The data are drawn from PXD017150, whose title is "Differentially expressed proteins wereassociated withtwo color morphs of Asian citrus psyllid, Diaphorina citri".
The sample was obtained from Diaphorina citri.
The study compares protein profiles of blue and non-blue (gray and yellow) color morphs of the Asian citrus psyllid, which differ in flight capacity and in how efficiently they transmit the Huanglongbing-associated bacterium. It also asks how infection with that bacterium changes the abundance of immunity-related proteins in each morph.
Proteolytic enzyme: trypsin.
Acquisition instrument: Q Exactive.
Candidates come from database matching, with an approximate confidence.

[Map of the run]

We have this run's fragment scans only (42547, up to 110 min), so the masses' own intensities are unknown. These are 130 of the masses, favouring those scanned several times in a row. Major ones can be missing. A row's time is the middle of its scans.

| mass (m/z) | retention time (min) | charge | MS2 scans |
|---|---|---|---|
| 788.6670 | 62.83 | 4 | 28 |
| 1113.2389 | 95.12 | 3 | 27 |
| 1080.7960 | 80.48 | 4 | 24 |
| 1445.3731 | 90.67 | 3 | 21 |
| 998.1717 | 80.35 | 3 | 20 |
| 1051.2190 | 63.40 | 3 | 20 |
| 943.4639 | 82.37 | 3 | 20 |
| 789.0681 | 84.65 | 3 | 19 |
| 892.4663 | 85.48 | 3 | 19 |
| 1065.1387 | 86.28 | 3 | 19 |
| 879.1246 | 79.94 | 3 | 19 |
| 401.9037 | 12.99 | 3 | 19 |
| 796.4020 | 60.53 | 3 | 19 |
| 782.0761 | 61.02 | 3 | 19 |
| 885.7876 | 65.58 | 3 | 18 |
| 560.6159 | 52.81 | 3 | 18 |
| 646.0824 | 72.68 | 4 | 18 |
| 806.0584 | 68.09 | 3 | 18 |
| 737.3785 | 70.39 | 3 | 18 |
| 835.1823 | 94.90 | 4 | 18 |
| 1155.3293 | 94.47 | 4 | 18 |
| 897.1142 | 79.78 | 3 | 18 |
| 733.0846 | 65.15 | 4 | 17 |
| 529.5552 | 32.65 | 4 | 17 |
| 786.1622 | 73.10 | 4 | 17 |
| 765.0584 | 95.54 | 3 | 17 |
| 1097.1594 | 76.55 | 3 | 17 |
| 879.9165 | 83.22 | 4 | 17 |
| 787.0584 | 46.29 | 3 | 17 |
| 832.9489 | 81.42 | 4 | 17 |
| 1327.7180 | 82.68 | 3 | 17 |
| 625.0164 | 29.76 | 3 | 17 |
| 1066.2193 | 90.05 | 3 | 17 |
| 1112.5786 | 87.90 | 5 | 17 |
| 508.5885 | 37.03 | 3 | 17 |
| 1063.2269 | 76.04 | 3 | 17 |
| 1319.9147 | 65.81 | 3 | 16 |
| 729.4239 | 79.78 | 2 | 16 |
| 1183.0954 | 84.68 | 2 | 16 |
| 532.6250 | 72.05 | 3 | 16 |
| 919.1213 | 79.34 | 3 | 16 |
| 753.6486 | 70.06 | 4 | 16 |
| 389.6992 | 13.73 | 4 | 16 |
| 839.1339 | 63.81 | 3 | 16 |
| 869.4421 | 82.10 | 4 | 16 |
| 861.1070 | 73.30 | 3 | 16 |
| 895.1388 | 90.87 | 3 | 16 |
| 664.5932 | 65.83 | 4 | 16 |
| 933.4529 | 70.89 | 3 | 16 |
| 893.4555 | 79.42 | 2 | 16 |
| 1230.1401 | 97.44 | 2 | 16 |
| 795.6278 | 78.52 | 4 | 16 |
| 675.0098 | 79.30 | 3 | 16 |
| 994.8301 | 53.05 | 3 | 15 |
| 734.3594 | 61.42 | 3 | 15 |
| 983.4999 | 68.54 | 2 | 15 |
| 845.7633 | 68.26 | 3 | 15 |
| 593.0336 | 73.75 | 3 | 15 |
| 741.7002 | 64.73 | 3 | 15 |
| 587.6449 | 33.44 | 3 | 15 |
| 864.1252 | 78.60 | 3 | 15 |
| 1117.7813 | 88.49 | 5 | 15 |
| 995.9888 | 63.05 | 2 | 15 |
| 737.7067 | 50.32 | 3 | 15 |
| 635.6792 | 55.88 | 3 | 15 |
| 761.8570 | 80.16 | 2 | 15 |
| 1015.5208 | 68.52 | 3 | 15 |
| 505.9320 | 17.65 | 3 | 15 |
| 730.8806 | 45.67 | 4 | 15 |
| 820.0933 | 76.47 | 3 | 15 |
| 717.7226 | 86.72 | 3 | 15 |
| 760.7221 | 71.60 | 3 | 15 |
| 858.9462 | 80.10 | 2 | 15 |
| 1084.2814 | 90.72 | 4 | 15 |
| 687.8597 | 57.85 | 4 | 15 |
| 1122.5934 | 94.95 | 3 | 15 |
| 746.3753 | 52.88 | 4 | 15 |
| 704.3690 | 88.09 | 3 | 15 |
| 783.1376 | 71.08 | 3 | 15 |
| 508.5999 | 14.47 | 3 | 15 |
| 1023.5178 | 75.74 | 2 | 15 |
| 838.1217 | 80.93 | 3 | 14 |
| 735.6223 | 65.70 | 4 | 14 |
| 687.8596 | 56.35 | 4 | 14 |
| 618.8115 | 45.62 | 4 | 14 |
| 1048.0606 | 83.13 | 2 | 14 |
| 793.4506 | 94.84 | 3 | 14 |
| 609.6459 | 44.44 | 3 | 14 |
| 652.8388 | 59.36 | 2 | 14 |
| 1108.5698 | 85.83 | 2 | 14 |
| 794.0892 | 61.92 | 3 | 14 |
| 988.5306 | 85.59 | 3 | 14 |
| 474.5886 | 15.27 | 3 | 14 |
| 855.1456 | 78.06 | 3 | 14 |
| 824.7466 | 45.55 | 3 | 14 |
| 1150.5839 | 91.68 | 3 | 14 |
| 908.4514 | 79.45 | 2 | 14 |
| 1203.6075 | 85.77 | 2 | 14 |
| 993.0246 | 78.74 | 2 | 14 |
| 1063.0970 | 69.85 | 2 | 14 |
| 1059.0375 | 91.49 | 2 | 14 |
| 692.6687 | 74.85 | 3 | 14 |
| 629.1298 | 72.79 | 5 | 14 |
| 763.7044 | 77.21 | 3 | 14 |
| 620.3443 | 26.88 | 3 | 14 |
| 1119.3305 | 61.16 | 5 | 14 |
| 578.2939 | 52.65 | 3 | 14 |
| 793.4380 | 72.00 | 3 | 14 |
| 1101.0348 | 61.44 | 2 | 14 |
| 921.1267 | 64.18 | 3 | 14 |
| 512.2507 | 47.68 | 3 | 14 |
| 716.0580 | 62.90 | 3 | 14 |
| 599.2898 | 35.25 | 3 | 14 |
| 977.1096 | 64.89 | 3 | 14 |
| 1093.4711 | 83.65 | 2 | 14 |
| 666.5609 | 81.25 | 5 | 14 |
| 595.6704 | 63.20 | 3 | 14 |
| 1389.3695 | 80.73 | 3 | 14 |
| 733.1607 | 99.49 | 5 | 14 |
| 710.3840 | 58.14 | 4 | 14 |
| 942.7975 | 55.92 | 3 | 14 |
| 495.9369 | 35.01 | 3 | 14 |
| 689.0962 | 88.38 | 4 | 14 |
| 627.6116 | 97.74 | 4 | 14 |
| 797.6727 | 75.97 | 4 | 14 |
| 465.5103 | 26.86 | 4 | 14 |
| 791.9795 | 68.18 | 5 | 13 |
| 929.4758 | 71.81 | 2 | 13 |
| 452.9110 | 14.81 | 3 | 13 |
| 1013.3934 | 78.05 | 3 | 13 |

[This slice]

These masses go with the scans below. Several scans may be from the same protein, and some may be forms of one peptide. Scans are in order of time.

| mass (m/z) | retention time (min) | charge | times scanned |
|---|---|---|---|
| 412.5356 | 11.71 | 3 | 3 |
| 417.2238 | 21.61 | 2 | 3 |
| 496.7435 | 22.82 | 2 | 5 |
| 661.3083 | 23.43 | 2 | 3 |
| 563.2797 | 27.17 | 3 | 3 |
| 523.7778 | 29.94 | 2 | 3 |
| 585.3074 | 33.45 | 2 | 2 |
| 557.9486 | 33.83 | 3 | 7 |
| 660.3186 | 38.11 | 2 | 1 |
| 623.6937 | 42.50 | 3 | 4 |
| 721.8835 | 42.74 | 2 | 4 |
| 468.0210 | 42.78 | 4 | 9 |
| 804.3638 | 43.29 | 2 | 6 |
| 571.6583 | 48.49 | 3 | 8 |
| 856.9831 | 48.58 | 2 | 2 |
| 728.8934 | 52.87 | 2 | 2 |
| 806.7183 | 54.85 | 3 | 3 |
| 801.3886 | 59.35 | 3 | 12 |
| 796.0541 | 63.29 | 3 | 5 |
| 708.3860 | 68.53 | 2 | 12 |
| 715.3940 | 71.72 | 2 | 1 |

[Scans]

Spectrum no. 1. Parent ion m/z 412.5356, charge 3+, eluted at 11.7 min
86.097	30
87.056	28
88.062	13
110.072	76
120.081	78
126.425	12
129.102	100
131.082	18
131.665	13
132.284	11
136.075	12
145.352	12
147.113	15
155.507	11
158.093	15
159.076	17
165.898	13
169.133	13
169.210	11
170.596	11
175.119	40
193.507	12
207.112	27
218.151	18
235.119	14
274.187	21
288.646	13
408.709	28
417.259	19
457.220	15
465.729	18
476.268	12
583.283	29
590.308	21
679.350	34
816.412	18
Rank 1: ASFNHFDKNR [99%]
Protein: Alpha-actinin, sarcomeric (LOC103514051, A0A3Q0J343)
Fragment ions: 87.056 is N immonium, 88.062 is y1++, 110.072 is H immonium, 120.081 is F immonium, 131.082 is a2, 158.093 is y1-NH3, 159.076 is b2, 175.119 is y1, 408.709 is y6++, 417.259 is y3, 457.220 is y7-NH3++, 465.729 is y7++, 679.350 is y5, 816.412 is y6

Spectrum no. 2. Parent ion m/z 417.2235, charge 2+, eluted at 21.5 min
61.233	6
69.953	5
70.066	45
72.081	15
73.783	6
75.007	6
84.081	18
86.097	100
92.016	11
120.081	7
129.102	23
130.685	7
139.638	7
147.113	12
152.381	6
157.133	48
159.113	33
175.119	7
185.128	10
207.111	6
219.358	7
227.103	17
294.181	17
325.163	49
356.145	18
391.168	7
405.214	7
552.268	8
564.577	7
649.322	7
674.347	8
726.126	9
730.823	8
Rank 1: LAPEEFK [95%]
Protein: Alpha-actinin, sarcomeric (LOC103514051, A0A3Q0J343)
Fragment ions: 70.066 is P immonium, 84.081 is K-NH3 immonium, 86.097 is L/I immonium, 120.081 is F immonium, 129.102 is y1-H2O, 147.113 is y1, 157.133 is a2, 185.128 is b2, 227.103 is internal-PE, 294.181 is y2, 325.163 is y5++, 356.145 is internal-PEE, 405.214 is y3-H2O, 552.268 is y4, 649.322 is y5

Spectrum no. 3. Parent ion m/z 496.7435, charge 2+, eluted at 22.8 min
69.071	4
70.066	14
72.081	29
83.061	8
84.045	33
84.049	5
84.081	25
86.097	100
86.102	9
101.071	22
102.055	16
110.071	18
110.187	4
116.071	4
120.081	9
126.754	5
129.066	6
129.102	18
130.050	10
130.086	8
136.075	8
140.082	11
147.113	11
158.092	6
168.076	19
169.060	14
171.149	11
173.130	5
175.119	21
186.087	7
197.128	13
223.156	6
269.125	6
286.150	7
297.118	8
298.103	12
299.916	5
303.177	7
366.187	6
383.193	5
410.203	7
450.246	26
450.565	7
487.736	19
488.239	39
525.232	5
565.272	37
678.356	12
Rank 1: QGEIDFQR [99%]
Protein: Alpha-actinin, sarcomeric (LOC103514051, A0A3Q0J343)
Fragment ions: 84.045 is E-H2O immonium, 86.097 is L/I immonium, 101.071 is a1, 102.055 is E immonium, 120.081 is F immonium, 158.092 is a2, 168.076 is b2-H2O, 169.060 is b2-NH3, 175.119 is y1, 186.087 is b2, 286.150 is y2-NH3, 297.118 is b3-H2O, 298.103 is b3-NH3, 303.177 is y2, 410.203 is b4-H2O, 450.246 is y3, 487.736 is precursor-H2O++, 525.232 is b5-H2O, 565.272 is y4, 678.356 is y5

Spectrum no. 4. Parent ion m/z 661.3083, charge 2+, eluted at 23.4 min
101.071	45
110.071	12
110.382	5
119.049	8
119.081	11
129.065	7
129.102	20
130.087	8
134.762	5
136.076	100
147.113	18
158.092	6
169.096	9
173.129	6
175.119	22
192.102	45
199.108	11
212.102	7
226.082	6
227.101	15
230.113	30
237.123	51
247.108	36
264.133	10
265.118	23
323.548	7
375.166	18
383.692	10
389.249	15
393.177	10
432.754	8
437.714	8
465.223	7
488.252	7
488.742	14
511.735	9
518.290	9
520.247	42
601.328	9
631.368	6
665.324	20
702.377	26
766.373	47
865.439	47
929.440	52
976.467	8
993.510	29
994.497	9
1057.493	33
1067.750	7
Rank 1: YTQYTM[Oxidation]ETLR [99%]
Protein: Alpha-actinin, sarcomeric (LOC103514051, A0A3Q0J343)
Fragment ions: 101.071 is Q immonium, 136.076 is Y immonium, 158.092 is y1-NH3, 175.119 is y1, 212.102 is internal-TQ-H2O, 230.113 is internal-TQ, 237.123 is a2, 247.108 is b2-H2O, 265.118 is b2, 375.166 is b3-H2O, 383.692 is y6++, 389.249 is y3, 393.177 is b3, 465.223 is y7++, 518.290 is y4, 520.247 is y8-H2O++, 601.328 is y5-CH4SO, 665.324 is y5, 702.377 is y6-CH4SO, 766.373 is y6, 865.439 is y7-CH4SO, 929.440 is y7, 1057.493 is y8

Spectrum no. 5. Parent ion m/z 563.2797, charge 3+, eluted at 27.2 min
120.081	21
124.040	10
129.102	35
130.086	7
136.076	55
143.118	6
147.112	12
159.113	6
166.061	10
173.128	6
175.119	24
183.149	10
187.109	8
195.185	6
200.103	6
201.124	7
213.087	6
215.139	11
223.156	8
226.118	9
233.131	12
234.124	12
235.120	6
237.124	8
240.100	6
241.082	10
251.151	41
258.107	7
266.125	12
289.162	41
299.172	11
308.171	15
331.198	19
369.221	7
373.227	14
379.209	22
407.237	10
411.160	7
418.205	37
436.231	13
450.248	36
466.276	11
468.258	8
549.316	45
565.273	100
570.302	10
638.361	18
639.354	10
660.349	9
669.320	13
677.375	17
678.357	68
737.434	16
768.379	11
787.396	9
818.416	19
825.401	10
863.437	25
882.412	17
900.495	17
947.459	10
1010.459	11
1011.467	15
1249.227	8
Rank 1: IHQAVQEGM[Oxidation]IFENR [99%]
Protein: Alpha-actinin, sarcomeric (LOC103514051, A0A3Q0J343)
Fragment ions: 120.081 is F immonium, 175.119 is y1, 200.103 is internal-QA, 223.156 is a2, 240.100 is internal-QE-H2O, 251.151 is b2, 258.107 is internal-QE, 266.125 is internal-HQ, 289.162 is y2, 299.172 is internal-QAV, 379.209 is b3, 418.205 is y3, 436.231 is internal-HQAV, 450.248 is b4, 549.316 is b5, 565.273 is y4, 660.349 is b6-NH3, 677.375 is b6, 678.357 is y5, 818.416 is y7-CH4SO, 825.401 is y6, 863.437 is b8, 882.412 is y7, 947.459 is y8-CH4SO, 1011.467 is y8

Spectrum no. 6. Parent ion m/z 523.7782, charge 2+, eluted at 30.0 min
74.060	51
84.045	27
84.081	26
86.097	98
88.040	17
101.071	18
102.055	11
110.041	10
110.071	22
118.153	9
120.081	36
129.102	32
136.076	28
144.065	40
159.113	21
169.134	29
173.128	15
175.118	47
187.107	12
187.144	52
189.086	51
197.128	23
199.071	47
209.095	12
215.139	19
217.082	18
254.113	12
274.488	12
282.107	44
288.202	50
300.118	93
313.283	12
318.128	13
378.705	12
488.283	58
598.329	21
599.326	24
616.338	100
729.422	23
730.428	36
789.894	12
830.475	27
Rank 1: DTTLQAELR [99%]
Protein: Alpha-actinin, sarcomeric (LOC103514051, A0A3Q0J343)
Fragment ions: 74.060 is T immonium, 84.045 is E-H2O immonium, 86.097 is L/I immonium, 88.040 is a1, 101.071 is Q immonium, 102.055 is E immonium, 175.118 is y1, 187.144 is internal-TL-CO, 189.086 is a2, 197.128 is internal-TL-H2O, 199.071 is b2-H2O, 215.139 is internal-TL, 217.082 is b2, 288.202 is y2, 300.118 is b3-H2O, 318.128 is b3, 488.283 is y4, 598.329 is y5-H2O, 616.338 is y5, 729.422 is y6, 830.475 is y7

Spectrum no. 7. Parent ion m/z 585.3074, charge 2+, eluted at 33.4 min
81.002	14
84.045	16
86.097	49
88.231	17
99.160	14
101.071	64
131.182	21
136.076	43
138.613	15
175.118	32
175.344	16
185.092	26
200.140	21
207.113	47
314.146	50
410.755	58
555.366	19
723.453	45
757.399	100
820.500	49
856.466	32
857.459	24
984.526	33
Rank 1: ANQVGPWIER [90%]
Protein: Alpha-actinin, sarcomeric (LOC103514051, A0A3Q0J343)
Fragment ions: 84.045 is E-H2O immonium, 86.097 is L/I immonium, 101.071 is Q immonium, 175.118 is y1, 314.146 is b3, 757.399 is y6, 856.466 is y7, 984.526 is y8

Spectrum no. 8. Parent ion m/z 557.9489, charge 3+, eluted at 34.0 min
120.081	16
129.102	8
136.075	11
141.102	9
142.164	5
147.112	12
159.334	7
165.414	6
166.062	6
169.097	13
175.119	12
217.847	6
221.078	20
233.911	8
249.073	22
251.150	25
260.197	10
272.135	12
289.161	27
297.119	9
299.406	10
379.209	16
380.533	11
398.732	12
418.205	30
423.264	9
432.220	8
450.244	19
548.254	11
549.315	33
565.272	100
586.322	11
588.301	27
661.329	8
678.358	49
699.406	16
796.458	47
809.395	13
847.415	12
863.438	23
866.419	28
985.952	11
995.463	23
Against scan 5, this peptide measures about 15.99 Da lighter. The peaks in common include that scan's b4, b5, b8, y1, y2, y3, y4 and y5. Shifted by that mass: that scan's y6 to 809.395, y7 to 866.419, y8 to 995.463.
Rank 1: IHQAVQEGMIFENR [99%]
Protein: Alpha-actinin, sarcomeric (LOC103514051, A0A3Q0J343)
Fragment ions: 120.081 is F immonium, 175.119 is y1, 251.150 is b2, 272.135 is y2-NH3, 289.161 is y2, 379.209 is b3, 418.205 is y3, 432.220 is b8++, 450.244 is b4, 549.315 is b5, 565.272 is y4, 661.329 is y5-NH3, 678.358 is y5, 809.395 is y6, 863.438 is b8, 866.419 is y7, 995.463 is y8

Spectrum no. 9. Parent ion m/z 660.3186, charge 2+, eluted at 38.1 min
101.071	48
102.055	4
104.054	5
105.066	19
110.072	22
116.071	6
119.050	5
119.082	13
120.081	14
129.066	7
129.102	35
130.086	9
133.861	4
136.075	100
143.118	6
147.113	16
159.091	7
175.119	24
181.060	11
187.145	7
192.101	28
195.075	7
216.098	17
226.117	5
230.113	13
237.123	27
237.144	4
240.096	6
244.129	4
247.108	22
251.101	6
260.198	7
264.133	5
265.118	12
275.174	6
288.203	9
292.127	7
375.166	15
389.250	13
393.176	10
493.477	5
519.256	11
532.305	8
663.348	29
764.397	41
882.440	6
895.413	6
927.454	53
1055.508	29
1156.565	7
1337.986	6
Against scan 4, the neutral mass is about 1.98 Da lighter. Recurring here: scan 4's b2, b3, y1 and y3. Shifted by that mass: that scan's y5 to 663.348, y6 to 764.397, y7 to 927.454, y8 to 1055.508.
Rank 1: YTQYTME[Methyl]TLR [90%]
Protein: Alpha-actinin, sarcomeric (LOC103514051, A0A3Q0J343)
Fragment ions: 101.071 is Q immonium, 104.054 is M immonium, 136.075 is Y immonium, 175.119 is y1, 230.113 is internal-TQ, 237.123 is a2, 247.108 is b2-H2O, 264.133 is internal-QY-CO, 265.118 is b2, 288.203 is y2, 292.127 is internal-QY, 375.166 is b3-H2O, 389.250 is y3, 393.176 is b3, 519.256 is y8-H2O++, 532.305 is y4, 663.348 is y5, 764.397 is y6, 927.454 is y7, 1055.508 is y8, 1156.565 is y9

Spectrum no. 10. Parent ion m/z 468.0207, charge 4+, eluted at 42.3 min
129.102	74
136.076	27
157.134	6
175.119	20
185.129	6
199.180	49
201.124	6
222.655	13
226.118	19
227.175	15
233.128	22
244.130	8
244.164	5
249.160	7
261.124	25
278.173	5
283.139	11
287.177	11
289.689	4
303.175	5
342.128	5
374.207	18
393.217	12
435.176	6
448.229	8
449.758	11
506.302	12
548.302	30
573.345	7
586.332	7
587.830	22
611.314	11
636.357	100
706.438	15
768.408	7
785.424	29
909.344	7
Rank 1: ILAGDKPYILPDELRR [99%]
Protein: Alpha-actinin, sarcomeric (LOC103514051, A0A3Q0J343)
Fragment ions: 136.076 is Y immonium, 157.134 is internal-LA-CO, 175.119 is y1, 185.129 is internal-LA, 199.180 is a2, 222.655 is y3++, 227.175 is b2, 233.128 is internal-PY-CO, 244.130 is internal-DK, 261.124 is internal-PY, 278.173 is y4-H2O++, 287.177 is y4++, 342.128 is internal-PDE, 374.207 is internal-PYI, 393.217 is y6++, 449.758 is y7++, 506.302 is y8++, 548.302 is y14+++, 573.345 is y4, 587.830 is y9++, 611.314 is internal-PDELR, 636.357 is y10++, 785.424 is y6

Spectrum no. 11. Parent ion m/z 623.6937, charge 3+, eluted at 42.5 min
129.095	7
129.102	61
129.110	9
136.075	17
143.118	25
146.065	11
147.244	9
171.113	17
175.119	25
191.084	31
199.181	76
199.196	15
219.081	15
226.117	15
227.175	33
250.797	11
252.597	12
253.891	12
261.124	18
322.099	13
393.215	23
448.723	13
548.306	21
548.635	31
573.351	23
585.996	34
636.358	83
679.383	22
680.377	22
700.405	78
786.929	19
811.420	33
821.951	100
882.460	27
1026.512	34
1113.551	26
The same neutral mass as scan 10, in a different charge state and at about the same time. The peaks in common include scan 10's b2, y1, y4, y6++ and y10++.
Rank 1: ILAGDKPYILPDELRR [90%]
Protein: Alpha-actinin, sarcomeric (LOC103514051, A0A3Q0J343)
Fragment ions: 136.075 is Y immonium, 175.119 is y1, 199.181 is a2, 227.175 is b2, 261.124 is internal-PY, 393.215 is y6++, 573.351 is y4, 585.996 is y15+++, 636.358 is y10++, 700.405 is y11++, 821.951 is y14++

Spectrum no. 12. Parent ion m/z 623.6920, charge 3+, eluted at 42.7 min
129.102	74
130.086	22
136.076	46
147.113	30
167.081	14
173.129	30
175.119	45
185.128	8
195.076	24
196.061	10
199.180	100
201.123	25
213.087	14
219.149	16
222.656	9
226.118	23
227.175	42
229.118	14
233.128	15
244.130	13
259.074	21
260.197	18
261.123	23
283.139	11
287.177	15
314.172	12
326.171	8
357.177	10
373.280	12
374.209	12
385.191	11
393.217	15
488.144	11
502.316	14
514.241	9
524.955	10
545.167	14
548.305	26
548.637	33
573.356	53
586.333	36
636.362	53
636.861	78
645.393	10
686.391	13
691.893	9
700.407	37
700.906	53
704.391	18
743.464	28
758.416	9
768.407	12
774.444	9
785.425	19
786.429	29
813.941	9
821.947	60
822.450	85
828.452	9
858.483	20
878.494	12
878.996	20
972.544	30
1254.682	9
The same neutral mass as scan 10, in a different charge state and at about the same time. Shared peaks include that scan's y1, y3++, y4, y4++, y6, y6++, y10++ and y14+++.
Rank 1: ILAGDKPYILPDELRR [99%]
Protein: Alpha-actinin, sarcomeric (LOC103514051, A0A3Q0J343)
Fragment ions: 136.076 is Y immonium, 175.119 is y1, 199.180 is a2, 222.656 is y3++, 227.175 is b2, 287.177 is y4++, 326.171 is internal-LPD, 357.177 is internal-LAGD, 374.209 is internal-PYI, 393.217 is y6++, 548.305 is y14+++, 548.637 is y14+++ M+1, 573.356 is y4, 636.362 is y10++, 636.861 is y10++ M+1, 691.893 is y11-NH3++, 700.407 is y11++, 700.906 is y11++ M+1, 768.407 is y6-NH3, 785.425 is y6, 786.429 is y13++, 821.947 is y14++, 822.450 is y14++ M+1, 858.483 is b8, 878.494 is y15++, 878.996 is y15++ M+1, 1254.682 is y10-NH3

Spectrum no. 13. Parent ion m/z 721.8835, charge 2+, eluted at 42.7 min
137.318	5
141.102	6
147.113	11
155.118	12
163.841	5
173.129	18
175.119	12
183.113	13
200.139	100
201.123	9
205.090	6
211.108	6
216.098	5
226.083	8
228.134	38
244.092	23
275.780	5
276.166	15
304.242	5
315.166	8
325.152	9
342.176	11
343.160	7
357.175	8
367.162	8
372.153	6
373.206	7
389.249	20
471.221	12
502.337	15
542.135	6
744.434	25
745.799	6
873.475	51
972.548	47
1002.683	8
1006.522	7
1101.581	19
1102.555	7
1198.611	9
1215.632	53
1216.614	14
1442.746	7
Rank 1: NINEVENQILTR [99%]
Protein: Alpha-actinin, sarcomeric (LOC103514051, A0A3Q0J343)
Fragment ions: 175.119 is y1, 200.139 is a2, 211.108 is b2-NH3, 216.098 is internal-NE-CO, 226.083 is internal-NE-H2O, 228.134 is b2, 244.092 is internal-NE, 276.166 is y2, 325.152 is b3-NH3, 342.176 is b3, 343.160 is internal-NEV, 357.175 is internal-INE, 372.153 is internal-ENQ, 389.249 is y3, 471.221 is b4, 502.337 is y4, 744.434 is y6, 873.475 is y7, 972.548 is y8, 1101.581 is y9, 1198.611 is y10-NH3, 1215.632 is y10

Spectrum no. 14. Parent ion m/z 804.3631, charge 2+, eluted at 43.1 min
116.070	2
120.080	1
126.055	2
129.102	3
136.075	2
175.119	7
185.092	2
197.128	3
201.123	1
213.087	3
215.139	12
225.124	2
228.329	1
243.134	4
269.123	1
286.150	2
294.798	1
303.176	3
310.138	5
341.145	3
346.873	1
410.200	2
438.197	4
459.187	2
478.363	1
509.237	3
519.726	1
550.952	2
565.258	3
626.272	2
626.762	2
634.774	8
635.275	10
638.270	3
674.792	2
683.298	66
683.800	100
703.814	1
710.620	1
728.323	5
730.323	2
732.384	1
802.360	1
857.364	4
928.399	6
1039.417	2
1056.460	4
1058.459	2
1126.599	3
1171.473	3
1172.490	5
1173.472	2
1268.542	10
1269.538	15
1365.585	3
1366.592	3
Rank 1: ELPPDQAEYC[Methylthio]IQR [99%]
Protein: Alpha-actinin, sarcomeric (LOC103514051, A0A3Q0J343)
Fragment ions: 136.075 is Y immonium, 175.119 is y1, 185.092 is internal-PD-CO, 213.087 is internal-PD, 215.139 is a2, 225.124 is b2-H2O, 243.134 is b2, 286.150 is y2-NH3, 303.176 is y2, 310.138 is internal-PPD, 341.145 is internal-PDQ, 438.197 is internal-PPDQ, 509.237 is internal-PPDQA, 519.726 is y8-H2O++, 565.258 is y4, 634.774 is y10++, 635.275 is y10++ M+1, 674.792 is y11-NH3++, 683.298 is y11++, 683.800 is y11++ M+1, 728.323 is y5, 857.364 is y6, 928.399 is y7, 1056.460 is y8, 1171.473 is y9, 1268.542 is y10, 1269.538 is y10 M+1, 1365.585 is y11, 1366.592 is y11 M+1

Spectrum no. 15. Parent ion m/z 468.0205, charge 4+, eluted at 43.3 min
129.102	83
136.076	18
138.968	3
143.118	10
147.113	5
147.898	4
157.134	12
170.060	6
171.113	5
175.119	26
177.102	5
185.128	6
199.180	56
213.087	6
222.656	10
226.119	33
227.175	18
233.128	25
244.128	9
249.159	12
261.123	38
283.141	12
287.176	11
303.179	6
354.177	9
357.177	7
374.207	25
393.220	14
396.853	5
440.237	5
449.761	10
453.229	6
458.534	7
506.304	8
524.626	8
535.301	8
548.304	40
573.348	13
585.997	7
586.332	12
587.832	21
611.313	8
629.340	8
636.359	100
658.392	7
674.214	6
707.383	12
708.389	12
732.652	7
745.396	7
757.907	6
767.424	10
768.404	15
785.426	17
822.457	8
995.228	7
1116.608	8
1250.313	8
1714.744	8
Same precursor as scan 10. Shared peaks include that scan's y4++, y6, y6++, y7++, y8++, y9++, y10++ and y14+++.
Rank 1: ILAGDKPYILPDELRR [99%]
Protein: Alpha-actinin, sarcomeric (LOC103514051, A0A3Q0J343)
Fragment ions: 136.076 is Y immonium, 157.134 is internal-LA-CO, 175.119 is y1, 185.128 is internal-LA, 199.180 is a2, 213.087 is internal-PD, 222.656 is y3++, 227.175 is b2, 233.128 is internal-PY-CO, 244.128 is internal-DK, 261.123 is internal-PY, 287.176 is y4++, 357.177 is internal-LAGD, 374.207 is internal-PYI, 393.220 is y6++, 449.761 is y7++, 506.304 is y8++, 524.626 is y13+++, 548.304 is y14+++, 573.348 is y4, 585.997 is y15+++, 586.332 is y15+++ M+1, 587.832 is y9++, 611.313 is internal-PDELR, 636.359 is y10++, 767.424 is y6-H2O, 768.404 is y6-NH3, 785.426 is y6

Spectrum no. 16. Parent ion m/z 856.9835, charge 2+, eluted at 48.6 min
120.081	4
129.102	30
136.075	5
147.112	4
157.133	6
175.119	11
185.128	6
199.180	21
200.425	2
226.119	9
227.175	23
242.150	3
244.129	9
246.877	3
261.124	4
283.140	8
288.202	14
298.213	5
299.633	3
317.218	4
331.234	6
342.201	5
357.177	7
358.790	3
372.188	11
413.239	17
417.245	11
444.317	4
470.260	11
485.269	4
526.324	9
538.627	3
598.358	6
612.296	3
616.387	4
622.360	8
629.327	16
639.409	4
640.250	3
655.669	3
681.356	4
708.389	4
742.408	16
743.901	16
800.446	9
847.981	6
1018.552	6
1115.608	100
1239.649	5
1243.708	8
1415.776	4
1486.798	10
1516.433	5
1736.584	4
Relative to scan 15, the neutral mass is about 156.10 Da lighter. Shared peaks include scan 15's b2 and y1. Moved by the same mass: scan 15's y4 to 417.245 (y3 here), y6 to 629.327 (y5 here).
Rank 1: ILAGDKPYILPDELR [99%]
Protein: Alpha-actinin, sarcomeric (LOC103514051, A0A3Q0J343)
Fragment ions: 136.075 is Y immonium, 157.133 is internal-LA-CO, 175.119 is y1, 185.128 is internal-LA, 199.180 is a2, 227.175 is b2, 242.150 is internal-LAG, 244.129 is internal-DK, 261.124 is internal-PY, 288.202 is y2, 298.213 is b3, 357.177 is internal-LAGD, 372.188 is internal-AGDK, 417.245 is y3, 470.260 is b5, 598.358 is b6, 612.296 is y5-NH3, 622.360 is y10++, 629.327 is y5, 708.389 is y12++, 742.408 is y6, 743.901 is y13++, 800.446 is y14++, 847.981 is precursor-H2O++, 1018.552 is y8, 1115.608 is y9, 1243.708 is y10, 1415.776 is y12, 1486.798 is y13

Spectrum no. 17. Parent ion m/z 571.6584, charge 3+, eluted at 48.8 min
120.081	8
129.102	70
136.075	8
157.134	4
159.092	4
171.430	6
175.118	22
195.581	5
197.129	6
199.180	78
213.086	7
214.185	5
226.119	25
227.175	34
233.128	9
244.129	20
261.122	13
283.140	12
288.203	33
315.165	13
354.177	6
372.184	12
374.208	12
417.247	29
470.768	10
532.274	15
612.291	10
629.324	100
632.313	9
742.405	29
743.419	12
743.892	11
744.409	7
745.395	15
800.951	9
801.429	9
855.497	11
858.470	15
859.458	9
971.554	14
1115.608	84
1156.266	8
The same neutral mass as scan 16, in a different charge state and at about the same time. Recurring here: that scan's b2, y1, y2, y3, y5, y6, y9 and y13++.
Rank 1: ILAGDKPYILPDELR [99%]
Protein: Alpha-actinin, sarcomeric (LOC103514051, A0A3Q0J343)
Fragment ions: 136.075 is Y immonium, 175.118 is y1, 199.180 is a2, 213.086 is internal-PD, 227.175 is b2, 233.128 is internal-PY-CO, 244.129 is internal-DK, 261.122 is internal-PY, 288.203 is y2, 315.165 is y5++, 374.208 is internal-PYI, 417.247 is y3, 532.274 is y4, 629.324 is y5, 742.405 is y6, 743.892 is y13++, 855.497 is y7, 858.470 is b8, 971.554 is b9, 1115.608 is y9

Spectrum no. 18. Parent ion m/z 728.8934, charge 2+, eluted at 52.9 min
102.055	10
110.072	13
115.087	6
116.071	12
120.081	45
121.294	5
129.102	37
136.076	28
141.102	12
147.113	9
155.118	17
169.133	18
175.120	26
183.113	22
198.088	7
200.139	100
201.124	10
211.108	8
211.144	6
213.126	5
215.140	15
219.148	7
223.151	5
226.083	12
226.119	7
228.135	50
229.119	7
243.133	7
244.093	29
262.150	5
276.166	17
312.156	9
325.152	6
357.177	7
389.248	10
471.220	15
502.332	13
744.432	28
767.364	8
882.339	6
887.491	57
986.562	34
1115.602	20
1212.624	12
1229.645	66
Compared with scan 13, the neutral mass is about 14.02 Da heavier. Recurring here: scan 13's b2, b4, y1, y2, y3, y4 and y6. Moved by the same mass: scan 13's y7 to 887.491, y8 to 986.562, y9 to 1115.602, y10 to 1229.645.
Rank 1: NINEVE[Methyl]NQILTR [90%]
Protein: Alpha-actinin, sarcomeric (LOC103514051, A0A3Q0J343)
Fragment ions: 102.055 is E immonium, 175.120 is y1, 200.139 is a2, 201.124 is internal-EV-CO, 211.108 is b2-NH3, 215.140 is internal-LT, 226.083 is internal-NE-H2O, 228.135 is b2, 229.119 is internal-EV, 243.133 is internal-VE[Methyl], 244.093 is internal-NE, 276.166 is y2, 325.152 is b3-NH3, 357.177 is internal-INE, 389.248 is y3, 471.220 is b4, 502.332 is y4, 744.432 is y6, 887.491 is y7, 986.562 is y8, 1115.602 is y9, 1212.624 is y10-NH3, 1229.645 is y10

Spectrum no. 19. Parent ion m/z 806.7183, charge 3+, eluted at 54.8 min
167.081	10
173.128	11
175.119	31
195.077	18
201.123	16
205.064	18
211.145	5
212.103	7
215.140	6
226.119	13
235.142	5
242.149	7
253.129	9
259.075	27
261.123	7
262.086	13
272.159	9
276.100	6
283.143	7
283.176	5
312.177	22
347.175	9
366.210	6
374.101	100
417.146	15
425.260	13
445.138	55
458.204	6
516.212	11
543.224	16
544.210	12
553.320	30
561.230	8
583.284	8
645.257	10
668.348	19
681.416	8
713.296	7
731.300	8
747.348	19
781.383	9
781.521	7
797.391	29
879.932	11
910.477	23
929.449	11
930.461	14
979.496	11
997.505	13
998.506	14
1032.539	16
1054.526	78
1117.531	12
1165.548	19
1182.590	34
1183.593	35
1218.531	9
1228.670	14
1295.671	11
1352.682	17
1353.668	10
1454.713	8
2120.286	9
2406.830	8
Rank 1: QM[Oxidation]DAVTSIGM[Oxidation]GLQGSLEDQLHR [99%]
Protein: Alpha-actinin, sarcomeric (LOC103514051, A0A3Q0J343)
Fragment ions: 173.128 is internal-VT-CO, 175.119 is y1, 201.123 is internal-VT, 205.064 is internal-GM[Oxidation], 212.103 is b2-CH4SO, 242.149 is internal-LQ, 259.075 is b2-NH3, 262.086 is internal-GM[Oxidation]G, 272.159 is internal-AVT, 276.100 is b2, 312.177 is y2, 374.101 is b3-NH3, 425.260 is y3, 445.138 is b4-NH3, 543.224 is b5-H2O, 544.210 is b5-NH3, 553.320 is y4, 561.230 is b5, 583.284 is y10-NH3++, 645.257 is b6-NH3, 668.348 is y5, 731.300 is b7-H2O, 797.391 is y6, 910.477 is y7, 929.449 is y17++, 979.496 is y8-H2O, 997.505 is y8, 998.506 is y8 M+1, 1054.526 is y9, 1165.548 is y10-NH3, 1182.590 is y10, 1183.593 is y10 M+1, 1218.531 is b12-H2O, 1295.671 is y11, 1352.682 is y12

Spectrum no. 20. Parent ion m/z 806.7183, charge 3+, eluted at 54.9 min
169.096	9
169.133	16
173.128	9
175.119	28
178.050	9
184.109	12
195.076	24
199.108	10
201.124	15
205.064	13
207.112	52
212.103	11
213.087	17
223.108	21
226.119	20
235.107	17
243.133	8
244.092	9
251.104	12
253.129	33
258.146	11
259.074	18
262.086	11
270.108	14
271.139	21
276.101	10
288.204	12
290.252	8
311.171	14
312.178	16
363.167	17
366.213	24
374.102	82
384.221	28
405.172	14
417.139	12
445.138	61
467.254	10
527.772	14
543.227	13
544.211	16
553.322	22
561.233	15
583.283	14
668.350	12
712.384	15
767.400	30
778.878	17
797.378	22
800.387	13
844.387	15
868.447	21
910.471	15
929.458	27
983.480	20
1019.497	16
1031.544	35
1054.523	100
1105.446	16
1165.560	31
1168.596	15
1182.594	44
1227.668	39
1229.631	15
Same precursor as scan 19 and at about the same time. Shared peaks include scan 19's y2, y4, y5, y6, y7, y9, y10 and y17++.
Rank 1: QM[Oxidation]DAVTSIGM[Oxidation]GLQGSLEDQLHR [99%]
Protein: Alpha-actinin, sarcomeric (LOC103514051, A0A3Q0J343)
Fragment ions: 173.128 is internal-VT-CO, 175.119 is y1, 201.124 is internal-VT, 205.064 is internal-GM[Oxidation], 212.103 is b2-CH4SO, 243.133 is internal-LE, 244.092 is internal-DQ, 258.146 is internal-SIG, 259.074 is b2-NH3, 262.086 is internal-GM[Oxidation]G, 276.101 is b2, 312.178 is y2, 374.102 is b3-NH3, 445.138 is b4-NH3, 527.772 is y9++, 543.227 is b5-H2O, 544.211 is b5-NH3, 553.322 is y4, 561.233 is b5, 583.283 is y10-NH3++, 668.350 is y5, 778.878 is y14++, 797.378 is y6, 844.387 is b8-H2O, 910.471 is y7, 929.458 is y17++, 1054.523 is y9, 1105.446 is b11-H2O, 1165.560 is y10-NH3, 1182.594 is y10

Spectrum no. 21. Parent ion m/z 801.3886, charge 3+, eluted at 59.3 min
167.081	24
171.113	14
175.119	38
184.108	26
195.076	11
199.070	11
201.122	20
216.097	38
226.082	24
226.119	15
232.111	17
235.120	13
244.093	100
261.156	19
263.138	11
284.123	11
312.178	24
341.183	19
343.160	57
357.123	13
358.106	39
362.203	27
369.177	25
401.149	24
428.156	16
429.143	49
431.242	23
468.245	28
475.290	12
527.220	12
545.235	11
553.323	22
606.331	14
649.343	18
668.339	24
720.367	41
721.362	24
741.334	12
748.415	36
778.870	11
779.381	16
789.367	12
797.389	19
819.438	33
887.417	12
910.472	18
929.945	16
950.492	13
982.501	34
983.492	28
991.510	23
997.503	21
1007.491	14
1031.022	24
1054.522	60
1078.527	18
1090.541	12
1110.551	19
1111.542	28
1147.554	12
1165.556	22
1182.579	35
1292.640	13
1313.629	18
Relative to scan 19, this peptide measures about 15.99 Da lighter. Shared peaks include scan 19's y2, y4, y5, y6, y7, y8, y9 and y10. Shifted by that mass: that scan's b5 to 545.235.
Rank 1: QMDAVTSIGM[Oxidation]GLQGSLEDQLHR [95%]
Protein: Alpha-actinin, sarcomeric (LOC103514051, A0A3Q0J343)
Fragment ions: 175.119 is y1, 232.111 is a2, 312.178 is y2, 357.123 is b3-H2O, 358.106 is b3-NH3, 428.156 is b4-H2O, 429.143 is b4-NH3, 527.220 is b5-H2O, 545.235 is b5, 553.323 is y4, 668.339 is y5, 778.870 is y14++, 779.381 is y6-H2O, 797.389 is y6, 910.472 is y7, 997.503 is y8, 1054.522 is y9, 1165.556 is y10-NH3, 1182.579 is y10

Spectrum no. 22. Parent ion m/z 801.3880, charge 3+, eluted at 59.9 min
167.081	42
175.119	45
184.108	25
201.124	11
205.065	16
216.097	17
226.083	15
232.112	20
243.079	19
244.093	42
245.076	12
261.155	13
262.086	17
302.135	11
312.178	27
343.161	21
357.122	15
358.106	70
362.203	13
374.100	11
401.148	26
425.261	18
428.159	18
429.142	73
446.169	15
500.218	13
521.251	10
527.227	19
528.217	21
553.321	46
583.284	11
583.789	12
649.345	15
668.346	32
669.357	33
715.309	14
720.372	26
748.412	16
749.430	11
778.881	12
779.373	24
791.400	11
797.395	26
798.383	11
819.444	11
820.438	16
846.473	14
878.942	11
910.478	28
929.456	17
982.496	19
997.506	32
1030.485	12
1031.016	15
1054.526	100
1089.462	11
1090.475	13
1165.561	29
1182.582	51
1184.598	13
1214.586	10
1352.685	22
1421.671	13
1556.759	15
Same precursor as scan 21. Shared peaks include scan 21's y4, y5, y6, y7, y8, y9, y10 and y14++.
Rank 1: QMDAVTSIGM[Oxidation]GLQGSLEDQLHR [99%]
Protein: Alpha-actinin, sarcomeric (LOC103514051, A0A3Q0J343)
Fragment ions: 175.119 is y1, 201.124 is internal-VT, 205.065 is internal-GM[Oxidation], 216.097 is internal-DQ-CO, 232.112 is a2, 243.079 is b2-NH3, 244.093 is internal-DQ, 245.076 is internal-ED, 262.086 is internal-GM[Oxidation]G, 312.178 is y2, 357.122 is b3-H2O, 358.106 is b3-NH3, 425.261 is y3, 428.159 is b4-H2O, 429.142 is b4-NH3, 446.169 is b4, 527.227 is b5-H2O, 528.217 is b5-NH3, 553.321 is y4, 583.284 is y10-NH3++, 583.789 is y10-NH3++ M+1, 668.346 is y5, 715.309 is b7-H2O, 778.881 is y14++, 779.373 is y6-H2O, 797.395 is y6, 878.942 is y16++, 910.478 is y7, 929.456 is y17++, 997.506 is y8, 1054.526 is y9, 1089.462 is b11-H2O, 1165.561 is y10-NH3, 1182.582 is y10, 1352.685 is y12, 1556.759 is y14

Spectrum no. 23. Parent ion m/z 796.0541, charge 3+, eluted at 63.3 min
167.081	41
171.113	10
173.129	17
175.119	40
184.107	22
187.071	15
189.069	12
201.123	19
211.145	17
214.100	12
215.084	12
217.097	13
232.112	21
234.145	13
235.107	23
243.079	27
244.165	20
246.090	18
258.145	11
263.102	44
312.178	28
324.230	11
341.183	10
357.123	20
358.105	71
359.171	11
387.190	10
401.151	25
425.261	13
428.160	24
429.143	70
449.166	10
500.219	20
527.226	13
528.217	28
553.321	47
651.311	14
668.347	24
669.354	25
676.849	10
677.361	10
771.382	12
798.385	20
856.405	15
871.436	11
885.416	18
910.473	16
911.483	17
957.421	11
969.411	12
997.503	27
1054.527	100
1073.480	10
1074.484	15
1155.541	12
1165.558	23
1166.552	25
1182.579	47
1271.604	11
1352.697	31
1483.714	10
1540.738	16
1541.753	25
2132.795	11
Compared with scan 22, the neutral mass is about 16.00 Da lighter. The peaks in common include that scan's y3, y4, y5, y7, y8, y9, y10 and y12. Shifted by that mass: scan 22's y14 to 1540.738.
Rank 1: QMDAVTSIGMGLQGSLEDQLHR [99%]
Protein: Alpha-actinin, sarcomeric (LOC103514051, A0A3Q0J343)
Fragment ions: 171.113 is internal-AV, 173.129 is internal-VT-CO, 175.119 is y1, 187.071 is internal-DA, 189.069 is internal-GM, 201.123 is internal-VT, 232.112 is a2, 243.079 is b2-NH3, 246.090 is internal-GMG, 258.145 is internal-SIG, 312.178 is y2, 357.123 is b3-H2O, 358.105 is b3-NH3, 359.171 is internal-IGMG, 387.190 is internal-DAVT, 425.261 is y3, 428.160 is b4-H2O, 429.143 is b4-NH3, 527.226 is b5-H2O, 528.217 is b5-NH3, 553.321 is y4, 668.347 is y5, 676.849 is y12++, 885.416 is b9-H2O, 910.473 is y7, 911.483 is y7 M+1, 997.503 is y8, 1054.527 is y9, 1073.480 is b11-H2O, 1165.558 is y10-NH3, 1166.552 is y10-NH3 M+1, 1182.579 is y10, 1352.697 is y12, 1540.738 is y14, 1541.753 is y14 M+1

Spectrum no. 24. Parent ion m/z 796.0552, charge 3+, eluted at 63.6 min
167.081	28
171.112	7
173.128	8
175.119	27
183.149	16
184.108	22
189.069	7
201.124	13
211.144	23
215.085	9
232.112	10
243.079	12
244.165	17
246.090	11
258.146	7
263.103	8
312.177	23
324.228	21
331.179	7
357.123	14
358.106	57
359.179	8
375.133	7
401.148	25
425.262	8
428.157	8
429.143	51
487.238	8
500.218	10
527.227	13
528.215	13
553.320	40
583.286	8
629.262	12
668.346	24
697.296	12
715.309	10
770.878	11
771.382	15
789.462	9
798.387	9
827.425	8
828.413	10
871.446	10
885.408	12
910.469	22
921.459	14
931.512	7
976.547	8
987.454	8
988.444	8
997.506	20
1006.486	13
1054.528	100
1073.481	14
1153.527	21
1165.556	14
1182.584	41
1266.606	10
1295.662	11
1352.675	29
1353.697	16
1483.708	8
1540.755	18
The same precursor as scan 23 and at about the same time. The peaks in common include that scan's y3, y4, y5, y7, y8, y9, y10 and y14.
Rank 1: QMDAVTSIGMGLQGSLEDQLHR [99%]
Protein: Alpha-actinin, sarcomeric (LOC103514051, A0A3Q0J343)
Fragment ions: 171.112 is internal-AV, 173.128 is internal-VT-CO, 175.119 is y1, 189.069 is internal-GM, 201.124 is internal-VT, 232.112 is a2, 243.079 is b2-NH3, 246.090 is internal-GMG, 258.146 is internal-SIG, 312.177 is y2, 357.123 is b3-H2O, 358.106 is b3-NH3, 375.133 is b3, 425.262 is y3, 428.157 is b4-H2O, 429.143 is b4-NH3, 527.227 is b5-H2O, 528.215 is b5-NH3, 553.320 is y4, 583.286 is y10-NH3++, 629.262 is b6-NH3, 668.346 is y5, 715.309 is b7-H2O, 770.878 is y14++, 771.382 is y14++ M+1, 827.425 is y15++, 885.408 is b9-H2O, 910.469 is y7, 921.459 is y17++, 997.506 is y8, 1054.528 is y9, 1073.481 is b11-H2O, 1165.556 is y10-NH3, 1182.584 is y10, 1295.662 is y11, 1540.755 is y14

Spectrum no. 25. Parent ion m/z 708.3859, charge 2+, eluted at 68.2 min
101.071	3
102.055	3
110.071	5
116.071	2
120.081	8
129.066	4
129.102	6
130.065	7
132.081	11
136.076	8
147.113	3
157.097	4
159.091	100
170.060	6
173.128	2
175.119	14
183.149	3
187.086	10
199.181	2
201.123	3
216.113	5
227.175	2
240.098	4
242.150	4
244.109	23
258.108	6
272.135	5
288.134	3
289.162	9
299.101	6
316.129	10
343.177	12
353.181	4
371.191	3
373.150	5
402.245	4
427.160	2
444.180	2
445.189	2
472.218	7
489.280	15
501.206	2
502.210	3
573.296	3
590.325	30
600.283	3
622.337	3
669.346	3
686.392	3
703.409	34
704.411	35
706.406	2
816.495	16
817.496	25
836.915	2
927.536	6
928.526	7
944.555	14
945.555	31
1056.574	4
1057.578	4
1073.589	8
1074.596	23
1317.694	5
Rank 1: VGWEQLLTSINR [99%]
Protein: Alpha-actinin, sarcomeric (LOC103514051, A0A3Q0J343)
Fragment ions: 101.071 is Q immonium, 102.055 is E immonium, 129.102 is a2, 157.097 is b2, 159.091 is W immonium, 173.128 is internal-SI-CO, 175.119 is y1, 199.181 is internal-LL-CO, 201.123 is internal-SI, 216.113 is internal-GW-CO, 227.175 is internal-LL, 240.098 is internal-EQ-H2O, 242.150 is internal-QL, 244.109 is internal-GW, 258.108 is internal-EQ, 272.135 is y2-NH3, 288.134 is internal-WE-CO, 289.162 is y2, 316.129 is internal-WE, 343.177 is b3, 353.181 is internal-EQL-H2O, 371.191 is internal-EQL, 373.150 is internal-GWE, 402.245 is y3, 472.218 is b4, 489.280 is y4, 501.206 is internal-GWEQ, 573.296 is y5-NH3, 590.325 is y5, 600.283 is b5, 703.409 is y6, 816.495 is y7, 927.536 is y8-NH3, 944.555 is y8, 1056.574 is y9-NH3, 1057.578 is y9-NH3 M+1, 1073.589 is y9

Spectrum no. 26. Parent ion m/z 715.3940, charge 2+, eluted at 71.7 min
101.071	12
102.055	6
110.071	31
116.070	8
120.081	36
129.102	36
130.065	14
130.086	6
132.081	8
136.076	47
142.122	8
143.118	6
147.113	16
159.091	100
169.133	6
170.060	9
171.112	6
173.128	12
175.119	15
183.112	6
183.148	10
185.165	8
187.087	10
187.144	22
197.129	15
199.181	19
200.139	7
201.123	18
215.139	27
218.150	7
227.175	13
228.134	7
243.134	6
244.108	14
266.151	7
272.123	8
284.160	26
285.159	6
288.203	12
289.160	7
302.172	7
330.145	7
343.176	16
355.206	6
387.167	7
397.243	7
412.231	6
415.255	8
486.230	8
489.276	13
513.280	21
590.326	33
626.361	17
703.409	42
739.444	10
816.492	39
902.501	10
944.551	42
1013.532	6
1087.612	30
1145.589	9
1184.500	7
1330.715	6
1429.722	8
Compared with scan 25, this peptide measures about 14.02 Da heavier. Recurring here: that scan's b3, y1, y2, y4, y5, y6, y7 and y8. Moved by the same mass: scan 25's b4 to 486.230, y9 to 1087.612.
Rank 1: VGWE[Methyl]QLLTSINR [90%]
Protein: Alpha-actinin, sarcomeric (LOC103514051, A0A3Q0J343)
Fragment ions: 101.071 is Q immonium, 129.102 is a2, 159.091 is W immonium, 175.119 is y1, 284.160 is internal-LTS-H2O, 289.160 is y2, 302.172 is internal-LTS, 343.176 is b3, 387.167 is internal-GWE[Methyl], 415.255 is internal-LLTS, 486.230 is b4, 489.276 is y4, 590.326 is y5, 703.409 is y6, 816.492 is y7, 944.551 is y8, 1087.612 is y9, 1330.715 is y11

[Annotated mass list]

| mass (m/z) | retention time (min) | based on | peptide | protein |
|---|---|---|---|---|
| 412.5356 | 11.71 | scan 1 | ASFNHFDKNR | Alpha-actinin, sarcomeric (A0A3Q0J343) |
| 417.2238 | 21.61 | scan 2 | LAPEEFK | Alpha-actinin, sarcomeric (A0A3Q0J343) |
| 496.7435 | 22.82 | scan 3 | QGEIDFQR | Alpha-actinin, sarcomeric (A0A3Q0J343) |
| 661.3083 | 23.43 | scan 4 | YTQYTM[Oxidation]ETLR | Alpha-actinin, sarcomeric (A0A3Q0J343) |
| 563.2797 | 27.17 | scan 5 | IHQAVQEGM[Oxidation]IFENR | Alpha-actinin, sarcomeric (A0A3Q0J343) |
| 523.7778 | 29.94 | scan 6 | DTTLQAELR | Alpha-actinin, sarcomeric (A0A3Q0J343) |
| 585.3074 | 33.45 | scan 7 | ANQVGPWIER | Alpha-actinin, sarcomeric (A0A3Q0J343) |
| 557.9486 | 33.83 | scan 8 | IHQAVQEGMIFENR | Alpha-actinin, sarcomeric (A0A3Q0J343) |
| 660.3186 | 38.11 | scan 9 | YTQYTME[Methyl]TLR | Alpha-actinin, sarcomeric (A0A3Q0J343) |
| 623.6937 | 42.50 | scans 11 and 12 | ILAGDKPYILPDELRR | Alpha-actinin, sarcomeric (A0A3Q0J343) |
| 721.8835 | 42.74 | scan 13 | NINEVENQILTR | Alpha-actinin, sarcomeric (A0A3Q0J343) |
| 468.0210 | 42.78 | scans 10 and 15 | ILAGDKPYILPDELRR | Alpha-actinin, sarcomeric (A0A3Q0J343) |
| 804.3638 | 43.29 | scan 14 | ELPPDQAEYC[Methylthio]IQR | Alpha-actinin, sarcomeric (A0A3Q0J343) |
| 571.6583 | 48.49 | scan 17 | ILAGDKPYILPDELR | Alpha-actinin, sarcomeric (A0A3Q0J343) |
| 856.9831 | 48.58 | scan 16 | ILAGDKPYILPDELR | Alpha-actinin, sarcomeric (A0A3Q0J343) |
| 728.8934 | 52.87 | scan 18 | NINEVE[Methyl]NQILTR | Alpha-actinin, sarcomeric (A0A3Q0J343) |
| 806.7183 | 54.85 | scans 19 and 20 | QM[Oxidation]DAVTSIGM[Oxidation]GLQGSLEDQLHR | Alpha-actinin, sarcomeric (A0A3Q0J343) |
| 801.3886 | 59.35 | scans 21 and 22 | QMDAVTSIGM[Oxidation]GLQGSLEDQLHR | Alpha-actinin, sarcomeric (A0A3Q0J343) |
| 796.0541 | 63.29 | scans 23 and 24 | QMDAVTSIGMGLQGSLEDQLHR | Alpha-actinin, sarcomeric (A0A3Q0J343) |
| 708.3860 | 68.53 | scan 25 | VGWEQLLTSINR | Alpha-actinin, sarcomeric (A0A3Q0J343) |
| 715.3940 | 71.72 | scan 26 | VGWE[Methyl]QLLTSINR | Alpha-actinin, sarcomeric (A0A3Q0J343) |

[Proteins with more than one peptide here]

- Scans 1, 2, 3, 4, 5, 6, 7, 8, 9, 10, 11, 12, 13, 14, 15, 16, 17, 18, 19, 20, 21, 22, 23, 24, 25 and 26: 13 peptides of Alpha-actinin, sarcomeric (LOC103514051, A0A3Q0J343). These scans cover residues 322-330, 346-377, 398-445, 460-469, 473-479, 494-501 and 542-570 of its 599 residues.